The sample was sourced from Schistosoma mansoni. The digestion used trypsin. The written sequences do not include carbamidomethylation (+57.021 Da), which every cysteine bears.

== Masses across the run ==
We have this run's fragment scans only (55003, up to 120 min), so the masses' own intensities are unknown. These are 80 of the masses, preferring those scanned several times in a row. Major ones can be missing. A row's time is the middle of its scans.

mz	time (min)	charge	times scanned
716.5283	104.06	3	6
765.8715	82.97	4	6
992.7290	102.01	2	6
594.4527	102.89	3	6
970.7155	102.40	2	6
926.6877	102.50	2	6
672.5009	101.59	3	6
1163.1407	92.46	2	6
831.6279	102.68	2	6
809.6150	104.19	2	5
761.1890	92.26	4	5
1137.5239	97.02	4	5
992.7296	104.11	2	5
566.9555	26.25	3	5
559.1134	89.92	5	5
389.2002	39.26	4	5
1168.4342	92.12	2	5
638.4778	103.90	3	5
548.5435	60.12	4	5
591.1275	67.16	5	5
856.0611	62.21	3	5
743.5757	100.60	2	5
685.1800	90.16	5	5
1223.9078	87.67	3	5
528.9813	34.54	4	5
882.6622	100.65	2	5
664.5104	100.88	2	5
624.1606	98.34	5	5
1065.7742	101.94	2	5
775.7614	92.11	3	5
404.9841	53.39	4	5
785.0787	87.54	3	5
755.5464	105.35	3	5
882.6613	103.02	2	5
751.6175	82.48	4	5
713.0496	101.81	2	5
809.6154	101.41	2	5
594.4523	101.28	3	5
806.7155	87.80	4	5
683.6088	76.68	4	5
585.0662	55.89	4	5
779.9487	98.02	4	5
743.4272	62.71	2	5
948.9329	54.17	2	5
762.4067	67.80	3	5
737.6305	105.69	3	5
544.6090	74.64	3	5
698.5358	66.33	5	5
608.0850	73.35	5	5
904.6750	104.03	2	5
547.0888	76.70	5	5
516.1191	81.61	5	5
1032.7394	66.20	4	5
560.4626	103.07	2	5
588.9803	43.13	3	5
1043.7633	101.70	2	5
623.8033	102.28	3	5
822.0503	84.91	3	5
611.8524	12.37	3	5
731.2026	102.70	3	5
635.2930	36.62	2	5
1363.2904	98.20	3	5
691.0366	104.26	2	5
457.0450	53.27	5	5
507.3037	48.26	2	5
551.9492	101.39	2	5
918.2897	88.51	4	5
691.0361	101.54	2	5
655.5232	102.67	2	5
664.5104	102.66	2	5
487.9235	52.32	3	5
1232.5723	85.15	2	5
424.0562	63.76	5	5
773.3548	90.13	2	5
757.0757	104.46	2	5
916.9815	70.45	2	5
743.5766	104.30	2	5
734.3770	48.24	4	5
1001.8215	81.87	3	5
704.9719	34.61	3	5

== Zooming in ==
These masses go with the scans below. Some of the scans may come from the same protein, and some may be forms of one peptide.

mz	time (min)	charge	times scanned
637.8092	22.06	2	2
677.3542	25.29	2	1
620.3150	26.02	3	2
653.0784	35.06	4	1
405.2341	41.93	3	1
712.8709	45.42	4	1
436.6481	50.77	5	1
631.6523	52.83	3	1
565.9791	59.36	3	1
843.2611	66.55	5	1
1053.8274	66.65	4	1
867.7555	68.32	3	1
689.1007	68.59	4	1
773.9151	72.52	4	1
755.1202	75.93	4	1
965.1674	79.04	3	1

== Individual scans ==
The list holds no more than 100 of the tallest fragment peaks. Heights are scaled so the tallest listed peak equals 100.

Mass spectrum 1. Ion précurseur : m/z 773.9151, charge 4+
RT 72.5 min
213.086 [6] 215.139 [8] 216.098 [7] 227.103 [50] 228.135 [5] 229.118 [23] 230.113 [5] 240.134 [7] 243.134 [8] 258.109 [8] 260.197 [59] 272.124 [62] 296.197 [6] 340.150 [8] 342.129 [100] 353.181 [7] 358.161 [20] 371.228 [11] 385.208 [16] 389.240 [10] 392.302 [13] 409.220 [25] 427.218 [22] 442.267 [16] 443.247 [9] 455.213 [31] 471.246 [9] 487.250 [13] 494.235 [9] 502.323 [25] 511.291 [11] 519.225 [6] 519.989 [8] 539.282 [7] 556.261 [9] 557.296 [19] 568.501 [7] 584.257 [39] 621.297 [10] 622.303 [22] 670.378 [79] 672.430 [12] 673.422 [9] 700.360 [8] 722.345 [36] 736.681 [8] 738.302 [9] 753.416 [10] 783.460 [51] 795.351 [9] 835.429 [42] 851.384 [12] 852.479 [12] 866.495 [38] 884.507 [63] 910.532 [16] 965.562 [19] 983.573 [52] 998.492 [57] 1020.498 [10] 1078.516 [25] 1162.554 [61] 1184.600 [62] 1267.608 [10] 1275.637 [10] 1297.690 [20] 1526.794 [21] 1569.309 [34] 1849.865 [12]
Ions assigned:
* 260.197 = y2
* 389.240 = y3
* 502.323 = y4
* 672.430 = y6
* 910.532 = y8
* 1184.600 = y10
* 1297.690 = y11
* 1526.794 = y13
* 442.267 = b4
* 557.296 = b5
* 670.378 = b6
* 783.460 = b7
* 884.507 = b8
* 983.573 = b9
* 371.228 = y3-H2O
* 998.492 = y17-NH3^2
* 539.282 = b5-H2O
* 866.495 = b8-H2O
* 965.562 = b9-H2O
* 215.139 = internal-IT
* 227.103 = internal-PE
* 228.135 = internal-LN
* 229.118 = internal-LD
* 230.113 = internal-TQ
* 243.134 = internal-EL
* 340.150 = internal-ELD-H2O
* 342.129 = internal-PED
* 358.161 = internal-ELD
* 409.220 = internal-HTGL
* 427.218 = internal-TVPE
* 443.247 = internal-DLIT
* 455.213 = internal-PEDL
* 471.246 = internal-ELDL
* 584.257 = internal-PEDLE
Putative IDs: {"AKELDLITVPEDLETQLNCHTGLLEIK": "90%"}

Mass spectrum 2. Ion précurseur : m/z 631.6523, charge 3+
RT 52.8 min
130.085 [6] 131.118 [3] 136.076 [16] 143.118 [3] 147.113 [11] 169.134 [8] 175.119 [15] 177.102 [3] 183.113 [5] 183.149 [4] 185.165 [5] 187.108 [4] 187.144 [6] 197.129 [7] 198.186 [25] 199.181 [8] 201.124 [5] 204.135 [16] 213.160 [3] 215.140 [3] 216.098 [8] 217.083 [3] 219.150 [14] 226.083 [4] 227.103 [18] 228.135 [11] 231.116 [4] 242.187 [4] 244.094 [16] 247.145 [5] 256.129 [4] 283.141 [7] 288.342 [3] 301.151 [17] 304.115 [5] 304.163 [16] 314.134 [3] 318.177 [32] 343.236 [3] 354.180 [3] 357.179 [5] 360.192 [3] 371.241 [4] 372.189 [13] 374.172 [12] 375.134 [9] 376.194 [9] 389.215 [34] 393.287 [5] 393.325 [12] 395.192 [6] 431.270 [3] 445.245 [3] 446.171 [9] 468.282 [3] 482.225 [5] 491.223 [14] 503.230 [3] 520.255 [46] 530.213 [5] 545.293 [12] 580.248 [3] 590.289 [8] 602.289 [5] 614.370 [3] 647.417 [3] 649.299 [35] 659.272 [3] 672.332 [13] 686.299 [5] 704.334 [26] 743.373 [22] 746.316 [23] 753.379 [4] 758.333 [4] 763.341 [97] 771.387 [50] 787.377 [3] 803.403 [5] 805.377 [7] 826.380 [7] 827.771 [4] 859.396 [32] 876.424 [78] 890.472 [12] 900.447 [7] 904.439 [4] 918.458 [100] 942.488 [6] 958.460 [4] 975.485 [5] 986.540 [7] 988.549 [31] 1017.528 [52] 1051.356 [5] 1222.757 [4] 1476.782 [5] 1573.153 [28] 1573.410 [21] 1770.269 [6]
Ions assigned:
* 147.113 = y1
* 204.135 = y2
* 318.177 = y3
* 389.215 = y4
* 520.255 = y5
* 649.299 = y6
* 763.341 = y7
* 876.424 = y8
* 975.485 = y9
* 826.380 = y15^2
* 242.187 = b2
* 343.236 = b3
* 545.293 = b5
* 771.387 = b7
* 918.458 = b8
* 1017.528 = b9
* 130.085 = y1-NH3
* 187.108 = y2-NH3
* 301.151 = y3-NH3
* 372.189 = y4-NH3
* 503.230 = y5-NH3
* 746.316 = y7-NH3
* 859.396 = y8-NH3
* 958.460 = y9-NH3
* 753.379 = b7-H2O
* 900.447 = b8-H2O
* 185.165 = internal-VL-CO
* 213.160 = internal-VL
* 216.098 = internal-NE-CO
* 217.083 = internal-TD
* 219.150 = internal-FV-CO
* 226.083 = internal-NE-H2O
* 227.103 = internal-PE
* 228.135 = internal-LN
* 244.094 = internal-NE
* 247.145 = internal-FV
* 304.115 = internal-TDS
* 314.134 = internal-SPE
* 357.179 = internal-LNE
* 374.172 = internal-PEF
* 375.134 = internal-NEM
* 446.171 = internal-NEMA
Putative IDs: {"LKTDSPEFVLNEMANGK": "99%"}

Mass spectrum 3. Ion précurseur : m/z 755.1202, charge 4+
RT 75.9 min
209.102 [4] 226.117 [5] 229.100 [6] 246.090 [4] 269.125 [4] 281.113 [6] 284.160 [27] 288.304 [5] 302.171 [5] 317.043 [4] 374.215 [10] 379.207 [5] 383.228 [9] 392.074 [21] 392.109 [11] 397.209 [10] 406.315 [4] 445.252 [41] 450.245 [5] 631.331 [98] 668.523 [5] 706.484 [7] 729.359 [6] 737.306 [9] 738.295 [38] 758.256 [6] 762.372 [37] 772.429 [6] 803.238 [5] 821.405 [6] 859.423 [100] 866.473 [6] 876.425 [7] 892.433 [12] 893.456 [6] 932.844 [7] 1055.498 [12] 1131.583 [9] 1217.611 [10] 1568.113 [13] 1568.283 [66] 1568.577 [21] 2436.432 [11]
Ions assigned:
* 374.215 = y3
* 445.252 = y4
* 631.331 = y5
* 762.372 = y6
* 859.423 = y7
* 379.207 = b3
* 450.245 = b4
* 821.405 = b7
* 892.433 = b8
* 1055.498 = b9
* 209.102 = internal-HA
* 229.100 = internal-PM
Putative IDs: {"LQHAWNAAYLDN[+0.9840]KWALFDPMWAAQR": "55%", "LQHAWNAAYLDNKWALFDPMWAAQR selected as M+1": "35%"}

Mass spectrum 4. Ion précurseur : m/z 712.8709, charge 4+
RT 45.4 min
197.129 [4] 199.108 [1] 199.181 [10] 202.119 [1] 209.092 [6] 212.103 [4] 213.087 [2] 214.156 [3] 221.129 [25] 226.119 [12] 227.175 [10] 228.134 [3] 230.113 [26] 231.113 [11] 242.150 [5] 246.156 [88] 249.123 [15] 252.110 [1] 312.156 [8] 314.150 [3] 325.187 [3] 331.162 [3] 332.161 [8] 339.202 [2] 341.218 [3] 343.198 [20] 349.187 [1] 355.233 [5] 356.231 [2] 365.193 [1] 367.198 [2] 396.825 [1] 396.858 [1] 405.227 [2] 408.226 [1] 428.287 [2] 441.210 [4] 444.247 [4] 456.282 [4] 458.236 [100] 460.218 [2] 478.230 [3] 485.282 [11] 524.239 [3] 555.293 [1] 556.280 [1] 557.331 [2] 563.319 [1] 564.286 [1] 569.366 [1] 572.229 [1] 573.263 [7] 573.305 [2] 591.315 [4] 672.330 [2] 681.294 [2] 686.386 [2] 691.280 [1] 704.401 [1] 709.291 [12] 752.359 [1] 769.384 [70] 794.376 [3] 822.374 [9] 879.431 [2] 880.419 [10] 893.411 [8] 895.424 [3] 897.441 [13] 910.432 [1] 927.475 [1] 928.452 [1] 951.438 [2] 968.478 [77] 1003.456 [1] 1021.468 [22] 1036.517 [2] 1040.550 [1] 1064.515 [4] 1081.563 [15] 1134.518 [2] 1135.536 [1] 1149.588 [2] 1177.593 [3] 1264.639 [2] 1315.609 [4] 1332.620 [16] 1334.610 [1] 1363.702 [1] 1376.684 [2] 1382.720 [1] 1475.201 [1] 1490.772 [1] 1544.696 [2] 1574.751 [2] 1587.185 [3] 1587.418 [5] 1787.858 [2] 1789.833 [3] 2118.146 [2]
Ions assigned:
* 246.156 = y2
* 458.236 = y4
* 573.263 = y5
* 672.330 = y6
* 769.384 = y7
* 897.441 = y8
* 968.478 = y9
* 1081.563 = y10
* 1789.833 = y17
* 895.424 = y17^2
* 249.123 = b2
* 478.230 = b4
* 591.315 = b5
* 704.401 = b6
* 1040.550 = b19^2
* 441.210 = y4-NH3
* 752.359 = y7-NH3
* 879.431 = y8-H2O
* 880.419 = y8-NH3
* 1064.515 = y20-NH3^2
* 231.113 = b2-H2O
* 332.161 = b3-H2O
* 460.218 = b4-H2O
* 573.305 = b5-H2O
* 686.386 = b6-H2O
* 221.129 = a2
* 563.319 = a5
* 197.129 = internal-PV
* 199.108 = internal-PT
* 199.181 = internal-LI-CO
* 202.119 = internal-TQ-CO
* 212.103 = internal-TQ-H2O
* 213.087 = internal-DP
* 214.156 = internal-QL-CO
* 226.119 = internal-QP
* 227.175 = internal-LI
* 228.134 = internal-IN
* 230.113 = internal-TQ
* 242.150 = internal-QL
* 252.110 = internal-NH
* 312.156 = internal-PVD
* 325.187 = internal-QPV
* 331.162 = internal-TTQ
* 341.218 = internal-IIN
* 343.198 = internal-TQL
* 355.233 = internal-QLI
* 356.231 = internal-INK
* 365.193 = internal-NHI
* 444.247 = internal-TTQL
* 456.282 = internal-TQLI
* 524.239 = internal-PVDPD
* 572.229 = internal-PTSGDN
Putative IDs: {"FTTQLIINKPTSGDNHIAQPVDPDAR": "99%"}

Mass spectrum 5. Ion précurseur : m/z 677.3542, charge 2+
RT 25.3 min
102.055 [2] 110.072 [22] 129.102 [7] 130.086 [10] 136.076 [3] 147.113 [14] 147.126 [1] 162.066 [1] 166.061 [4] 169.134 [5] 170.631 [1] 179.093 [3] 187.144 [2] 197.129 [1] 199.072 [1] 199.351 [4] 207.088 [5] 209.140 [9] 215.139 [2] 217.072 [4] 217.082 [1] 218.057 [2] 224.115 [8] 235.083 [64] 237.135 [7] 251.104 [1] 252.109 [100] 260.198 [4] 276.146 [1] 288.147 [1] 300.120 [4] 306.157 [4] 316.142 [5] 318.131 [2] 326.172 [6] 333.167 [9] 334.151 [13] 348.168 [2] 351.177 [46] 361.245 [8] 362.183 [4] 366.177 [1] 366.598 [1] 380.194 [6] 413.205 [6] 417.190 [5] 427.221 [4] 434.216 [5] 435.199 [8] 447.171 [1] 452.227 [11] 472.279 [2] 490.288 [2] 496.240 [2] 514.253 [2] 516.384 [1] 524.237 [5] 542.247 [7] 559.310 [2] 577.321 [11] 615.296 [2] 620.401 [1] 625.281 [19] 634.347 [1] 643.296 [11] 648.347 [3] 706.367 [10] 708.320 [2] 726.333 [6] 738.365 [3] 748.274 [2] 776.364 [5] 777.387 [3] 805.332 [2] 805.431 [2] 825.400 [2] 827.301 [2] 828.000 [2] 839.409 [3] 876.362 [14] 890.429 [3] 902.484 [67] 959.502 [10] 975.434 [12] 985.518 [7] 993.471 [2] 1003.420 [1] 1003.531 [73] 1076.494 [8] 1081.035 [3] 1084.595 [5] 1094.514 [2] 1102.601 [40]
Ions assigned:
* 147.113 = y1
* 260.198 = y2
* 361.245 = y3
* 490.288 = y4
* 577.321 = y5
* 706.367 = y6
* 805.431 = y7
* 902.484 = y8
* 1003.531 = y9
* 1102.601 = y10
* 252.109 = b2
* 351.177 = b3
* 452.227 = b4
* 648.347 = b6
* 777.387 = b7
* 993.471 = b9
* 1094.514 = b10
* 129.102 = y1-H2O
* 130.086 = y1-NH3
* 472.279 = y4-H2O
* 559.310 = y5-H2O
* 985.518 = y9-H2O
* 1084.595 = y10-H2O
* 235.083 = b2-NH3
* 333.167 = b3-H2O
* 334.151 = b3-NH3
* 434.216 = b4-H2O
* 435.199 = b4-NH3
* 380.194 = b7-H2O^2
* 1076.494 = b10-H2O
* 224.115 = a2
* 169.134 = internal-PV-CO
* 187.144 = internal-TI-CO
* 197.129 = internal-PV
* 199.072 = internal-ES-H2O
* 209.140 = internal-HV-CO
* 215.139 = internal-TI
* 217.082 = internal-ES
* 237.135 = internal-HV
* 300.120 = internal-SET-H2O
* 318.131 = internal-SET
* 326.172 = internal-PVE
* 413.205 = internal-PVES
* 427.221 = internal-TPVE
* 447.171 = internal-ESET
* 542.247 = internal-PVESE
* 643.296 = internal-PVESET
* 102.055 = Imm-E
* 110.072 = Imm-H
Putative IDs: {"NHVTPVESETIK": "99%"}

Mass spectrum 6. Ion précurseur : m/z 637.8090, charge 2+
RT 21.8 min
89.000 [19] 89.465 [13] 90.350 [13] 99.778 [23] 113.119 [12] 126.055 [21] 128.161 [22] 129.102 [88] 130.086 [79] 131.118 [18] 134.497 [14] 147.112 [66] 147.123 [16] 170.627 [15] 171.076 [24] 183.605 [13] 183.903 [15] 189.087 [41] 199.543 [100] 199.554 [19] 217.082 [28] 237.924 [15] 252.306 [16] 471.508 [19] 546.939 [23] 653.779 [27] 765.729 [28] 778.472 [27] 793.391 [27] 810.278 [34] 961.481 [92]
Ions assigned:
* 147.112 = y1
* 793.391 = y7
* 961.481 = y9
* 217.082 = b2
* 129.102 = y1-H2O
* 130.086 = y1-NH3
* 189.087 = a2
Putative IDs: {"SEPPATTEESVK": "90%"}

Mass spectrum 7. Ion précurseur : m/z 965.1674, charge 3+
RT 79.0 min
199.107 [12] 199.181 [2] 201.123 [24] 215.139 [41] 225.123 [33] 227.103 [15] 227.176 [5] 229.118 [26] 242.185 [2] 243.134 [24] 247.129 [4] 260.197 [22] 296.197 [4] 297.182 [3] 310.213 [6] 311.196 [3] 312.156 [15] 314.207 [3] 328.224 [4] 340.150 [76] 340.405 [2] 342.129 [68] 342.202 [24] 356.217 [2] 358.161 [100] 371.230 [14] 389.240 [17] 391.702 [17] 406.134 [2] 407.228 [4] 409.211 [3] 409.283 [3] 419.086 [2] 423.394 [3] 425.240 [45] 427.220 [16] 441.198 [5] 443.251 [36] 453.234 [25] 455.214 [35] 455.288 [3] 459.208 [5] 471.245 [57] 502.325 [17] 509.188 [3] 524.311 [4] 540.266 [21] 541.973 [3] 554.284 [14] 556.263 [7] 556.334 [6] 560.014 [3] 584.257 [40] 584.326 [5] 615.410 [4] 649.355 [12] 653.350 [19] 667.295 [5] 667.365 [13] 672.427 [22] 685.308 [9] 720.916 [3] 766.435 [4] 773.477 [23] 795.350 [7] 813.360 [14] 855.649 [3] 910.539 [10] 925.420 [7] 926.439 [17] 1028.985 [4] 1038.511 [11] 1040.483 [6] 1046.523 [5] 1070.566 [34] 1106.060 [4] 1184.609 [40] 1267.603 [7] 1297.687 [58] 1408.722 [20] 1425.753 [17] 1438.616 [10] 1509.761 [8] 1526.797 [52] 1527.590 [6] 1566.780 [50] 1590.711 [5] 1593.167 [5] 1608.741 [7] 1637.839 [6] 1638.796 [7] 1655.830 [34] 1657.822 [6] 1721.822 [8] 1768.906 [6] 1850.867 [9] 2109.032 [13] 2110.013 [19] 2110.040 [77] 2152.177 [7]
Against scan 1, this peptide measures about 199.15 Da lighter. The peaks in common include that scan's y2, y3, y4, y6, y8, y10, y11 and y13.
Ions assigned:
* 260.197 = y2
* 389.240 = y3
* 502.325 = y4
* 615.410 = y5
* 672.427 = y6
* 773.477 = y7
* 910.539 = y8
* 1070.566 = y9
* 1184.609 = y10
* 1297.687 = y11
* 649.355 = y11^2
* 1425.753 = y12
* 1526.797 = y13
* 1655.830 = y14
* 1768.906 = y15
* 2110.040 = y18
* 243.134 = b2
* 358.161 = b3
* 471.245 = b4
* 584.326 = b5
* 242.185 = y2-H2O
* 371.230 = y3-H2O
* 1408.722 = y12-NH3
* 1509.761 = y13-NH3
* 1637.839 = y14-H2O
* 1638.796 = y14-NH3
* 1046.523 = y18-H2O^2
* 225.123 = b2-H2O
* 340.150 = b3-H2O
* 453.234 = b4-H2O
* 667.365 = b6-H2O
* 766.435 = b7-H2O
* 215.139 = a2
* 443.251 = a4
* 556.334 = a5
* 199.107 = internal-PE-CO
* 199.181 = internal-LI-CO
* 201.123 = internal-TV
* 227.103 = internal-PE
* 227.176 = internal-LI
* 229.118 = internal-LD
* 296.197 = internal-ITV-H2O
* 310.213 = internal-LIT-H2O
* 314.207 = internal-ITV
* 328.224 = internal-LIT
* 342.129 = internal-PED
* 342.202 = internal-LDL
* 356.217 = internal-LLE
* 427.220 = internal-TVPE
* 441.198 = internal-VPED
* 455.214 = internal-PEDL
* 455.288 = internal-LDLI
* 459.208 = internal-DLET
* 584.257 = internal-PEDLE
* 685.308 = internal-PEDLET
Putative IDs: {"ELDLITVPEDLETQLNCHTGLLEIK": "99%"}

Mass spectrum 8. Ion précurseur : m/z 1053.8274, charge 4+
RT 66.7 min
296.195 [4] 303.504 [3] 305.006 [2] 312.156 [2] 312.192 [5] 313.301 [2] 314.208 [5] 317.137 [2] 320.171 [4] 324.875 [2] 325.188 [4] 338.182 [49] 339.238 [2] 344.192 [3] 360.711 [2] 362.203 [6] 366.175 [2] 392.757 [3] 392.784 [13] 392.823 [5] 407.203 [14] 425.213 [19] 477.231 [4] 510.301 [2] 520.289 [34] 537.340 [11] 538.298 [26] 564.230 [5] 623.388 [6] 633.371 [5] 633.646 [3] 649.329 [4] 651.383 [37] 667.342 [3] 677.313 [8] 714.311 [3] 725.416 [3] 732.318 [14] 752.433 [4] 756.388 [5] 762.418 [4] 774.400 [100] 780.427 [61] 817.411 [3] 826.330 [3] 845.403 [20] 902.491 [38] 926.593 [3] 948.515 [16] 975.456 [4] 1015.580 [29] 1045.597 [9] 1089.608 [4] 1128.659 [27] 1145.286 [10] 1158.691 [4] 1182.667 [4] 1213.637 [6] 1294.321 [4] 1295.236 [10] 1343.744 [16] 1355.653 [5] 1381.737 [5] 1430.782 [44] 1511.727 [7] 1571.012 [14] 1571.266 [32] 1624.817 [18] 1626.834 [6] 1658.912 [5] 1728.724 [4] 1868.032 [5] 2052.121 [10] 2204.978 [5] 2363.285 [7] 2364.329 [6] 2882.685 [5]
Ions assigned:
* 362.203 = y3
* 477.231 = y4
* 774.400 = y7
* 902.491 = y8
* 1015.580 = y9
* 1128.659 = y10
* 1343.744 = y12
* 1430.782 = y13
* 1868.032 = y17
* 2052.121 = y19
* 2363.285 = y22
* 338.182 = b3
* 425.213 = b4
* 538.298 = b5
* 651.383 = b6
* 780.427 = b7
* 948.515 = b9
* 1511.727 = b14
* 1624.817 = b15
* 344.192 = y3-H2O
* 756.388 = y7-H2O
* 320.171 = b3-H2O
* 407.203 = b4-H2O
* 520.289 = b5-H2O
* 633.371 = b6-H2O
* 762.418 = b7-H2O
* 510.301 = a5
* 623.388 = a6
* 752.433 = a7
* 296.195 = internal-ISL-H2O
* 312.192 = internal-PLT
* 314.208 = internal-ISL
* 325.188 = internal-PIN
* 339.238 = internal-LPK
* 537.340 = internal-PKPLT
* 564.230 = internal-PSSYE
* 677.313 = internal-PSSYEL
Putative IDs: {"SHISLLEPAPSSYELPKPLTPSPINISSQLIKPSLDQSK": "99%"}

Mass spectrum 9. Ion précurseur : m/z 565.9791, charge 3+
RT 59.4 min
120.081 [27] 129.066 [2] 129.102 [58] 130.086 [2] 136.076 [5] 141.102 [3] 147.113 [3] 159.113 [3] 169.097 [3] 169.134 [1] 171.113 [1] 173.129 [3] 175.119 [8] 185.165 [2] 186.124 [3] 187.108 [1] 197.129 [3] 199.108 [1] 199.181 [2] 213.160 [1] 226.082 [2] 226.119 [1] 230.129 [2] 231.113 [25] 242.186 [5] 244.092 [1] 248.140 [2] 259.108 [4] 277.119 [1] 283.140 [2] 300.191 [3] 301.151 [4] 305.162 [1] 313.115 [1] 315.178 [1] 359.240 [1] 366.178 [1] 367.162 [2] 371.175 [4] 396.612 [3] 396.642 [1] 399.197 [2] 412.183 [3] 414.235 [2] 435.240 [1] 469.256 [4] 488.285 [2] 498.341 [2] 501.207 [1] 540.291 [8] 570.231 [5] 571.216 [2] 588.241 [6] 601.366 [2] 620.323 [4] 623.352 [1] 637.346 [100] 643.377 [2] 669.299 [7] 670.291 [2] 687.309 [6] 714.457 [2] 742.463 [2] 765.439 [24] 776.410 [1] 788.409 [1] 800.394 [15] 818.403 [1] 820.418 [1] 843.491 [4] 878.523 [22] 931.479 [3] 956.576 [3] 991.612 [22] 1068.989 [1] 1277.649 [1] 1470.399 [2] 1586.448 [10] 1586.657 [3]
Ions assigned:
* 175.119 = y1
* 469.256 = y3
* 540.291 = y4
* 637.346 = y5
* 765.439 = y6
* 878.523 = y7
* 991.612 = y8
* 818.403 = b7
* 931.479 = b8
* 305.162 = y2-NH3
* 620.323 = y5-NH3
* 259.108 = b2-NH3
* 501.207 = b4-H2O
* 588.241 = b5-H2O
* 687.309 = b6-H2O
* 800.394 = b7-H2O
* 248.140 = a2
* 141.102 = internal-PA-CO
* 159.113 = internal-SV-CO
* 169.097 = internal-PA
* 185.165 = internal-VL-CO
* 187.108 = internal-SV
* 213.160 = internal-VL
* 226.082 = internal-EN-H2O
* 242.186 = internal-LK
* 244.092 = internal-EN
* 277.119 = internal-FE
* 283.140 = internal-NSV-H2O
* 300.191 = internal-SVL
* 301.151 = internal-NSV
* 366.178 = internal-AFF
* 414.235 = internal-NSVL
* 120.081 = Imm-F
Putative IDs: {"QFENSVLLKPAFFR": "99%"}

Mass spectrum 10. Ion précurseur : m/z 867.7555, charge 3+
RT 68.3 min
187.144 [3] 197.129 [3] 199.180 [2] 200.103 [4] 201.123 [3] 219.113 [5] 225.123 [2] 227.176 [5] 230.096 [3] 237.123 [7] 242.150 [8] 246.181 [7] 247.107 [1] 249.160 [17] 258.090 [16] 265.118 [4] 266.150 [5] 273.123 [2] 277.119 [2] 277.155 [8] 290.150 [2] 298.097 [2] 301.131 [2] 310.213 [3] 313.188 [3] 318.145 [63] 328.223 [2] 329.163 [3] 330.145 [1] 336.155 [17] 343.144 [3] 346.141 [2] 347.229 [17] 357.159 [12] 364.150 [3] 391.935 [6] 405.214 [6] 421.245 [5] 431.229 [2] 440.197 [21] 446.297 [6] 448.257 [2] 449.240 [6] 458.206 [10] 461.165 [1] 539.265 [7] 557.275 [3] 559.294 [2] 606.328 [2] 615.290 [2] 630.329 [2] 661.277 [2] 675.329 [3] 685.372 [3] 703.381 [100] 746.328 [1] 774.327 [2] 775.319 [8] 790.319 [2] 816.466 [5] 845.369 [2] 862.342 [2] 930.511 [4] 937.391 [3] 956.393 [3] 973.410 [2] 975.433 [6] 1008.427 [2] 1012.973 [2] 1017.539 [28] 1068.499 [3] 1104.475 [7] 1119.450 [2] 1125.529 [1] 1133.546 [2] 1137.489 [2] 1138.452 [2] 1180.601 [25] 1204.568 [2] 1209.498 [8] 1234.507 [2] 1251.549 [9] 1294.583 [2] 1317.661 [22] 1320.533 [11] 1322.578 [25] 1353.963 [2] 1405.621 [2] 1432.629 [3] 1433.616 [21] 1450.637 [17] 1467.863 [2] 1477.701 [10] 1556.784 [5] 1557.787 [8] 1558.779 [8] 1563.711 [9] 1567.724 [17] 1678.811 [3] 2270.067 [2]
Ions assigned:
* 246.181 = y2
* 347.229 = y3
* 446.297 = y4
* 606.328 = y5
* 703.381 = y6
* 816.466 = y7
* 930.511 = y8
* 1017.539 = y9
* 1180.601 = y10
* 1317.661 = y11
* 1477.701 = y12
* 1012.973 = y17^2
* 1133.546 = y19^2
* 336.155 = b3
* 449.240 = b4
* 685.372 = y6-H2O
* 1068.499 = y18-NH3^2
* 318.145 = b3-H2O
* 431.229 = b4-H2O
* 630.329 = b6-H2O
* 421.245 = a4
* 200.103 = internal-QA
* 201.123 = internal-SL
* 219.113 = internal-AF
* 230.096 = internal-PC-CO
* 237.123 = internal-TY-CO
* 242.150 = internal-LQ
* 247.107 = internal-TY-H2O
* 249.160 = internal-YL-CO
* 258.090 = internal-PC
* 265.118 = internal-TY
* 277.119 = internal-FE
* 277.155 = internal-YL
* 298.097 = internal-CH
* 301.131 = internal-HY
* 313.188 = internal-LQA
* 346.141 = internal-FES-H2O
* 357.159 = internal-PCV
* 364.150 = internal-FES
* 405.214 = internal-YLQ
* 458.206 = internal-PCVT
* 557.275 = internal-PCVTV
Putative IDs: {"ATYLQAFESLCHYSNIPCVTVK": "99%"}

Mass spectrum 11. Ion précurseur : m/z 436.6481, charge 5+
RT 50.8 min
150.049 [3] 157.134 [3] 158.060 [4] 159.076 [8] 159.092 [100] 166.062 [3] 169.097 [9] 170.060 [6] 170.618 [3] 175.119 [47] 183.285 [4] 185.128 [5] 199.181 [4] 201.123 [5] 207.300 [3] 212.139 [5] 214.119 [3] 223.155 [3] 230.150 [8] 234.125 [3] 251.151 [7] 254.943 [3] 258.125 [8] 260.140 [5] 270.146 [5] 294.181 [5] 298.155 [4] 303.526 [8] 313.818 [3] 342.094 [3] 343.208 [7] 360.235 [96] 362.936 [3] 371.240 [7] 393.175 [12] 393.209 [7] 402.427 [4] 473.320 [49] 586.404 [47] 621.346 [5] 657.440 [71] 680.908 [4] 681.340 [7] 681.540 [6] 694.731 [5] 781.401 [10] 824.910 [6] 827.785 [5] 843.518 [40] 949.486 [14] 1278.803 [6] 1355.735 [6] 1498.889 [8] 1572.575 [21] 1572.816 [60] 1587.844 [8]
Ions assigned:
* 175.119 = y1
* 360.235 = y3
* 473.320 = y4
* 586.404 = y5
* 657.440 = y6
* 843.518 = y7
* 159.076 = b2
* 343.208 = y3-NH3
* 270.146 = b6-NH3^2
* 157.134 = internal-AL-CO
* 169.097 = internal-PA
* 185.128 = internal-AL
* 212.139 = internal-TK-H2O
* 223.155 = internal-LH-CO
* 230.150 = internal-TK
* 251.151 = internal-LH
* 258.125 = internal-WA
* 159.092 = Imm-W
Putative IDs: {"GTTKPATWKDLHWALIGKR": "90%"}

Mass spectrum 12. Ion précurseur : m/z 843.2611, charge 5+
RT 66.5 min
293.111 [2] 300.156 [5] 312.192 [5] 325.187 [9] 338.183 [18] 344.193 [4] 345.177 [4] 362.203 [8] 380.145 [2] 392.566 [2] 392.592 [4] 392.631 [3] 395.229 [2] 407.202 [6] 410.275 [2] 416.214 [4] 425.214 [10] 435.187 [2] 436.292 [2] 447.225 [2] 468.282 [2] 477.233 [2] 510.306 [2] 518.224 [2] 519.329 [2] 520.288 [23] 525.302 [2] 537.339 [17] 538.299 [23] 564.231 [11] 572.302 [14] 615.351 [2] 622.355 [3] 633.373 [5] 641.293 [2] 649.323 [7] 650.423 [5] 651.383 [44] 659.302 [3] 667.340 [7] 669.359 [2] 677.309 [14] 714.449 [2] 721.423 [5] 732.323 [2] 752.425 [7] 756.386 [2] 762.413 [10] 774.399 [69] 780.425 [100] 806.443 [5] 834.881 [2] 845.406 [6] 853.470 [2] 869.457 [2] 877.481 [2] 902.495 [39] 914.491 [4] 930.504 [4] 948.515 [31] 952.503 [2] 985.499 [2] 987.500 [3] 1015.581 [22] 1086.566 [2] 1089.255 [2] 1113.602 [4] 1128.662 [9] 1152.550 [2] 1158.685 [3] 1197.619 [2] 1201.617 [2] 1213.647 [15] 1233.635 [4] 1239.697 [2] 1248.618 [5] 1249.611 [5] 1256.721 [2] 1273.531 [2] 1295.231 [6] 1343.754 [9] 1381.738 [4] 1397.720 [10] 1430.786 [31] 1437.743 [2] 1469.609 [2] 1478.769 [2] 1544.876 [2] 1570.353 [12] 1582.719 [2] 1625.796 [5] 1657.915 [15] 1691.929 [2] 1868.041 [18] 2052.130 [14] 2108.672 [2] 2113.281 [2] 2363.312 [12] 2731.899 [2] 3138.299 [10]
Same neutral mass as scan 8, at another charge and at about the same time. The peaks in common include scan 8's y8, y9, y10, y12, y13, y17, y19 and y22.
Ions assigned:
* 362.203 = y3
* 477.233 = y4
* 774.399 = y7
* 902.495 = y8
* 1015.581 = y9
* 1128.662 = y10
* 1256.721 = y11
* 1343.754 = y12
* 1430.786 = y13
* 1657.915 = y15
* 1868.041 = y17
* 2052.130 = y19
* 2363.312 = y22
* 338.183 = b3
* 425.214 = b4
* 538.299 = b5
* 651.383 = b6
* 780.425 = b7
* 877.481 = b8
* 948.515 = b9
* 344.193 = y3-H2O
* 345.177 = y3-NH3
* 572.302 = y5-H2O
* 1239.697 = y11-NH3
* 407.202 = b4-H2O
* 520.288 = b5-H2O
* 633.373 = b6-H2O
* 762.413 = b7-H2O
* 930.504 = b9-H2O
* 1201.617 = b12-H2O
* 510.306 = a5
* 752.425 = a7
* 293.111 = internal-YE
* 312.192 = internal-PLT
* 325.187 = internal-PIN
* 380.145 = internal-SYE
* 395.229 = internal-PSPI
* 416.214 = internal-ISSQ
* 435.187 = internal-PSSY
* 436.292 = internal-LPKP
* 468.282 = internal-ELPK
* 525.302 = internal-PINIS
* 537.339 = internal-PKPLT
* 564.231 = internal-PSSYE
* 622.355 = internal-PSPINI
Putative IDs: {"SHISLLEPAPSSYELPKPLTPSPINISSQLIKPSLDQSK": "99%"}

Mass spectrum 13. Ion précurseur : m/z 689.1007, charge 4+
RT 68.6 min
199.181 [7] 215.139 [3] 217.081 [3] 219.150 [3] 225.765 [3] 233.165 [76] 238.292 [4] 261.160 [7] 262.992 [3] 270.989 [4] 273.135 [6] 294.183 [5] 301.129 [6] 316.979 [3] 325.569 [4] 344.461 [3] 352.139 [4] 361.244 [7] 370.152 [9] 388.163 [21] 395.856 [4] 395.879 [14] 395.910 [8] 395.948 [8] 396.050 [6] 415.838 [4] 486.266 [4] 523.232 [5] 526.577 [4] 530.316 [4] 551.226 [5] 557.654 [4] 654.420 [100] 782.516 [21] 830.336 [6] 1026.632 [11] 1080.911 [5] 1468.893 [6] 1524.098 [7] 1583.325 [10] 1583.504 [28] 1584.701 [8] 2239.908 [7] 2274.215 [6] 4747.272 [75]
Ions assigned:
* 361.244 = y3
* 654.420 = y6
* 782.516 = y7
* 1026.632 = y9
* 261.160 = b2
* 233.165 = a2
* 215.139 = internal-TL
* 273.135 = internal-HY-CO
* 294.183 = internal-PPV
* 301.129 = internal-HY
* 370.152 = internal-YSH-H2O
* 388.163 = internal-YSH
* 551.226 = internal-YSHY
Putative IDs: {"FIYSHYPFDENWQMLKPPVTLK": "60%", "none of these": "40%"}

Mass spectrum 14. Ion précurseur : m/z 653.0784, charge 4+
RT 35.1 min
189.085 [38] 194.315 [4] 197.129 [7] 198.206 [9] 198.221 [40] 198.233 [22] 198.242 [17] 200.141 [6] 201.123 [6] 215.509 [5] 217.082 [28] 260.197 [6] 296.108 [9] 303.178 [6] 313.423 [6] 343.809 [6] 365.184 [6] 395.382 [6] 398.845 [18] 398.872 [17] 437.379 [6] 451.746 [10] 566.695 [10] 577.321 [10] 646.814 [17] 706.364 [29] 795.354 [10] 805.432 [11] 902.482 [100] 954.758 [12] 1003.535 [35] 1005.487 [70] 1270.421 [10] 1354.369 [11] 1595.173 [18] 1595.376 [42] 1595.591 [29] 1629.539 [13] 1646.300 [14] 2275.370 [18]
Relative to scan 5, this peptide measures about 1255.59 Da heavier. Shared peaks include scan 5's y2, y5, y6, y7, y8 and y9.
Ions assigned:
* 260.197 = y2
* 577.321 = y5
* 706.364 = y6
* 805.432 = y7
* 902.482 = y8
* 451.746 = y8^2
* 1003.535 = y9
* 217.082 = b2
* 795.354 = b8-H2O
* 189.085 = a2
* 197.129 = internal-PV
* 201.123 = internal-VT
Putative IDs: {"SEPPATTEESVKNHVTPVESETIK": "90%"}

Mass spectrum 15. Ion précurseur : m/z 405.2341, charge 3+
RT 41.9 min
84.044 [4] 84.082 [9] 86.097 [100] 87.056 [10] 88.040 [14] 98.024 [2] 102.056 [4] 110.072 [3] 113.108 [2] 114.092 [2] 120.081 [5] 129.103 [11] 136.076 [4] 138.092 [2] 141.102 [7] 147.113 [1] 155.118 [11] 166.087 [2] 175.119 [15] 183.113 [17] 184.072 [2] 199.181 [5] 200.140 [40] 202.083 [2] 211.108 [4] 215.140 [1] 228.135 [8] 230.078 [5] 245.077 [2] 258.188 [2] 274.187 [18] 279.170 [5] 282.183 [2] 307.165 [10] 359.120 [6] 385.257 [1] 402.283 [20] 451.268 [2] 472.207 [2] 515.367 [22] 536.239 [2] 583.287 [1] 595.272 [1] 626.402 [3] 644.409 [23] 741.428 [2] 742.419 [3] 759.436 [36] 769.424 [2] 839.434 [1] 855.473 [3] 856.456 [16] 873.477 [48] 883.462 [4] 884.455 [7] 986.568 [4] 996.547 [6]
Ions assigned:
* 175.119 = y1
* 274.187 = y2
* 402.283 = y3
* 515.367 = y4
* 258.188 = y4^2
* 644.409 = y5
* 759.436 = y6
* 873.477 = y7
* 986.568 = y8
* 228.135 = b2
* 385.257 = y3-NH3
* 626.402 = y5-H2O
* 741.428 = y6-H2O
* 855.473 = y7-H2O
* 856.456 = y7-NH3
* 211.108 = b2-NH3
* 87.056 = a1
* 200.140 = a2
* 202.083 = internal-ND-CO
* 230.078 = internal-ND
* 245.077 = internal-DE
* 359.120 = internal-NDE
* 472.207 = internal-INDE
* 84.044 = Imm-E-H2O
* 84.082 = Imm-K-NH3
* 86.097 = Imm-L/I
* 88.040 = Imm-D
* 102.056 = Imm-E
Putative IDs: {"NLINDELKVR": "99%"}

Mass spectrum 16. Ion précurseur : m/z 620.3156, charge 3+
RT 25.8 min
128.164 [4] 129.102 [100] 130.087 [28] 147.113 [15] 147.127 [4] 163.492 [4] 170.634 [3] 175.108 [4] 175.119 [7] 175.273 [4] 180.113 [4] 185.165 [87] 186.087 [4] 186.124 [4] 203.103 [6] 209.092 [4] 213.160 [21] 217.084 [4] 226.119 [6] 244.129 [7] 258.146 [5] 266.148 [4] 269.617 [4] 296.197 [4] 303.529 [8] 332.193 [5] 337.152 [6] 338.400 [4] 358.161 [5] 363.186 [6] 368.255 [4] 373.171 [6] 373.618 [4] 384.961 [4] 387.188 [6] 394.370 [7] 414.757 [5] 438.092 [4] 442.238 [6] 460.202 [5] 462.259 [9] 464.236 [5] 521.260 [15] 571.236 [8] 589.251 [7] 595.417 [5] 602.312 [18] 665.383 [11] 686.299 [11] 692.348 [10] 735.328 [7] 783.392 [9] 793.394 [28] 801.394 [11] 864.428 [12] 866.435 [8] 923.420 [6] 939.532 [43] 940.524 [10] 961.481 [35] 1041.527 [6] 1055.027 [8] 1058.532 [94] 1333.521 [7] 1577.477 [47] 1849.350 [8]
Compared with scan 6, this peptide measures about 584.32 Da heavier. Recurring here: scan 6's y1, y7 and y9. Moved by the same mass: that scan's b2 to 801.394 (b7 here).
Ions assigned:
* 147.113 = y1
* 462.259 = y4
* 692.348 = y6
* 793.394 = y7
* 864.428 = y8
* 961.481 = y9
* 1058.532 = y10
* 213.160 = b2
* 801.394 = b7
* 129.102 = y1-H2O
* 130.087 = y1-NH3
* 1041.527 = y10-NH3
* 521.260 = y10-NH3^2
* 783.392 = b7-H2O
* 185.165 = a2
* 175.108 = internal-TT-CO
* 203.103 = internal-TT
* 244.129 = internal-DK
* 266.148 = internal-PPA
* 358.161 = internal-IED
* 373.171 = internal-EDK
* 460.202 = internal-EDKS
Putative IDs: {"VIEDKSEPPATTEESVK": "99%"}

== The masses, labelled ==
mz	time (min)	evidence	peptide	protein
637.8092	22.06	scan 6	SEPPATTEESVK	TGc domain-containing protein (A0A5K4F232)
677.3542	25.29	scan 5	NHVTPVESETIK	TGc domain-containing protein (A0A5K4F232)
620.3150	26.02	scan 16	VIEDKSEPPATTEESVK	TGc domain-containing protein (A0A5K4F232)
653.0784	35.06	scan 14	SEPPATTEESVKNHVTPVESETIK	TGc domain-containing protein (A0A5K4F232)
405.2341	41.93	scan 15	NLINDELKVR	TGc domain-containing protein (A0A5K4F232)
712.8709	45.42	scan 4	FTTQLIINKPTSGDNHIAQPVDPDAR	TGc domain-containing protein (A0A5K4F232)
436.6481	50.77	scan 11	GTTKPATWKDLHWALIGKR	TGc domain-containing protein (A0A5K4F232)
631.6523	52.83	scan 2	LKTDSPEFVLNEMANGK	TGc domain-containing protein (A0A5K4F232)
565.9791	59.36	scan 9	QFENSVLLKPAFFR	TGc domain-containing protein (A0A5K4F232)
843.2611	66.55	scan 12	SHISLLEPAPSSYELPKPLTPSPINISSQLIKPSLDQSK	TGc domain-containing protein (A0A5K4F232)
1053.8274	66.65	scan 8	SHISLLEPAPSSYELPKPLTPSPINISSQLIKPSLDQSK	TGc domain-containing protein (A0A5K4F232)
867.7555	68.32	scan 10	ATYLQAFESLCHYSNIPCVTVK	TGc domain-containing protein (A0A5K4F232)
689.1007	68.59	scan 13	FIYSHYPFDENWQMLKPPVTLK (uncertain)	TGc domain-containing protein (A0A5K4F232), if the peptide is right
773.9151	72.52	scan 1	AKELDLITVPEDLETQLNCHTGLLEIK	TGc domain-containing protein (A0A5K4F232)
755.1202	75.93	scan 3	LQHAWNAAYLDN[+0.9840]KWALFDPMWAAQR (uncertain)	TGc domain-containing protein (A0A5K4F232)
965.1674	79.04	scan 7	ELDLITVPEDLETQLNCHTGLLEIK	TGc domain-containing protein (A0A5K4F232)

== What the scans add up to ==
- Scans 1, 2, 3, 4, 5, 6, 7, 8, 9, 10, 11, 12, 14, 15 and 16: 14 peptides of TGc domain-containing protein (A0A5K4F232). These scans cover residues 43-71, 74-138, 143-171, 215-253, 300-324, 380-393 and 552-578 of its 917 residues. Scan 13 may belong here too.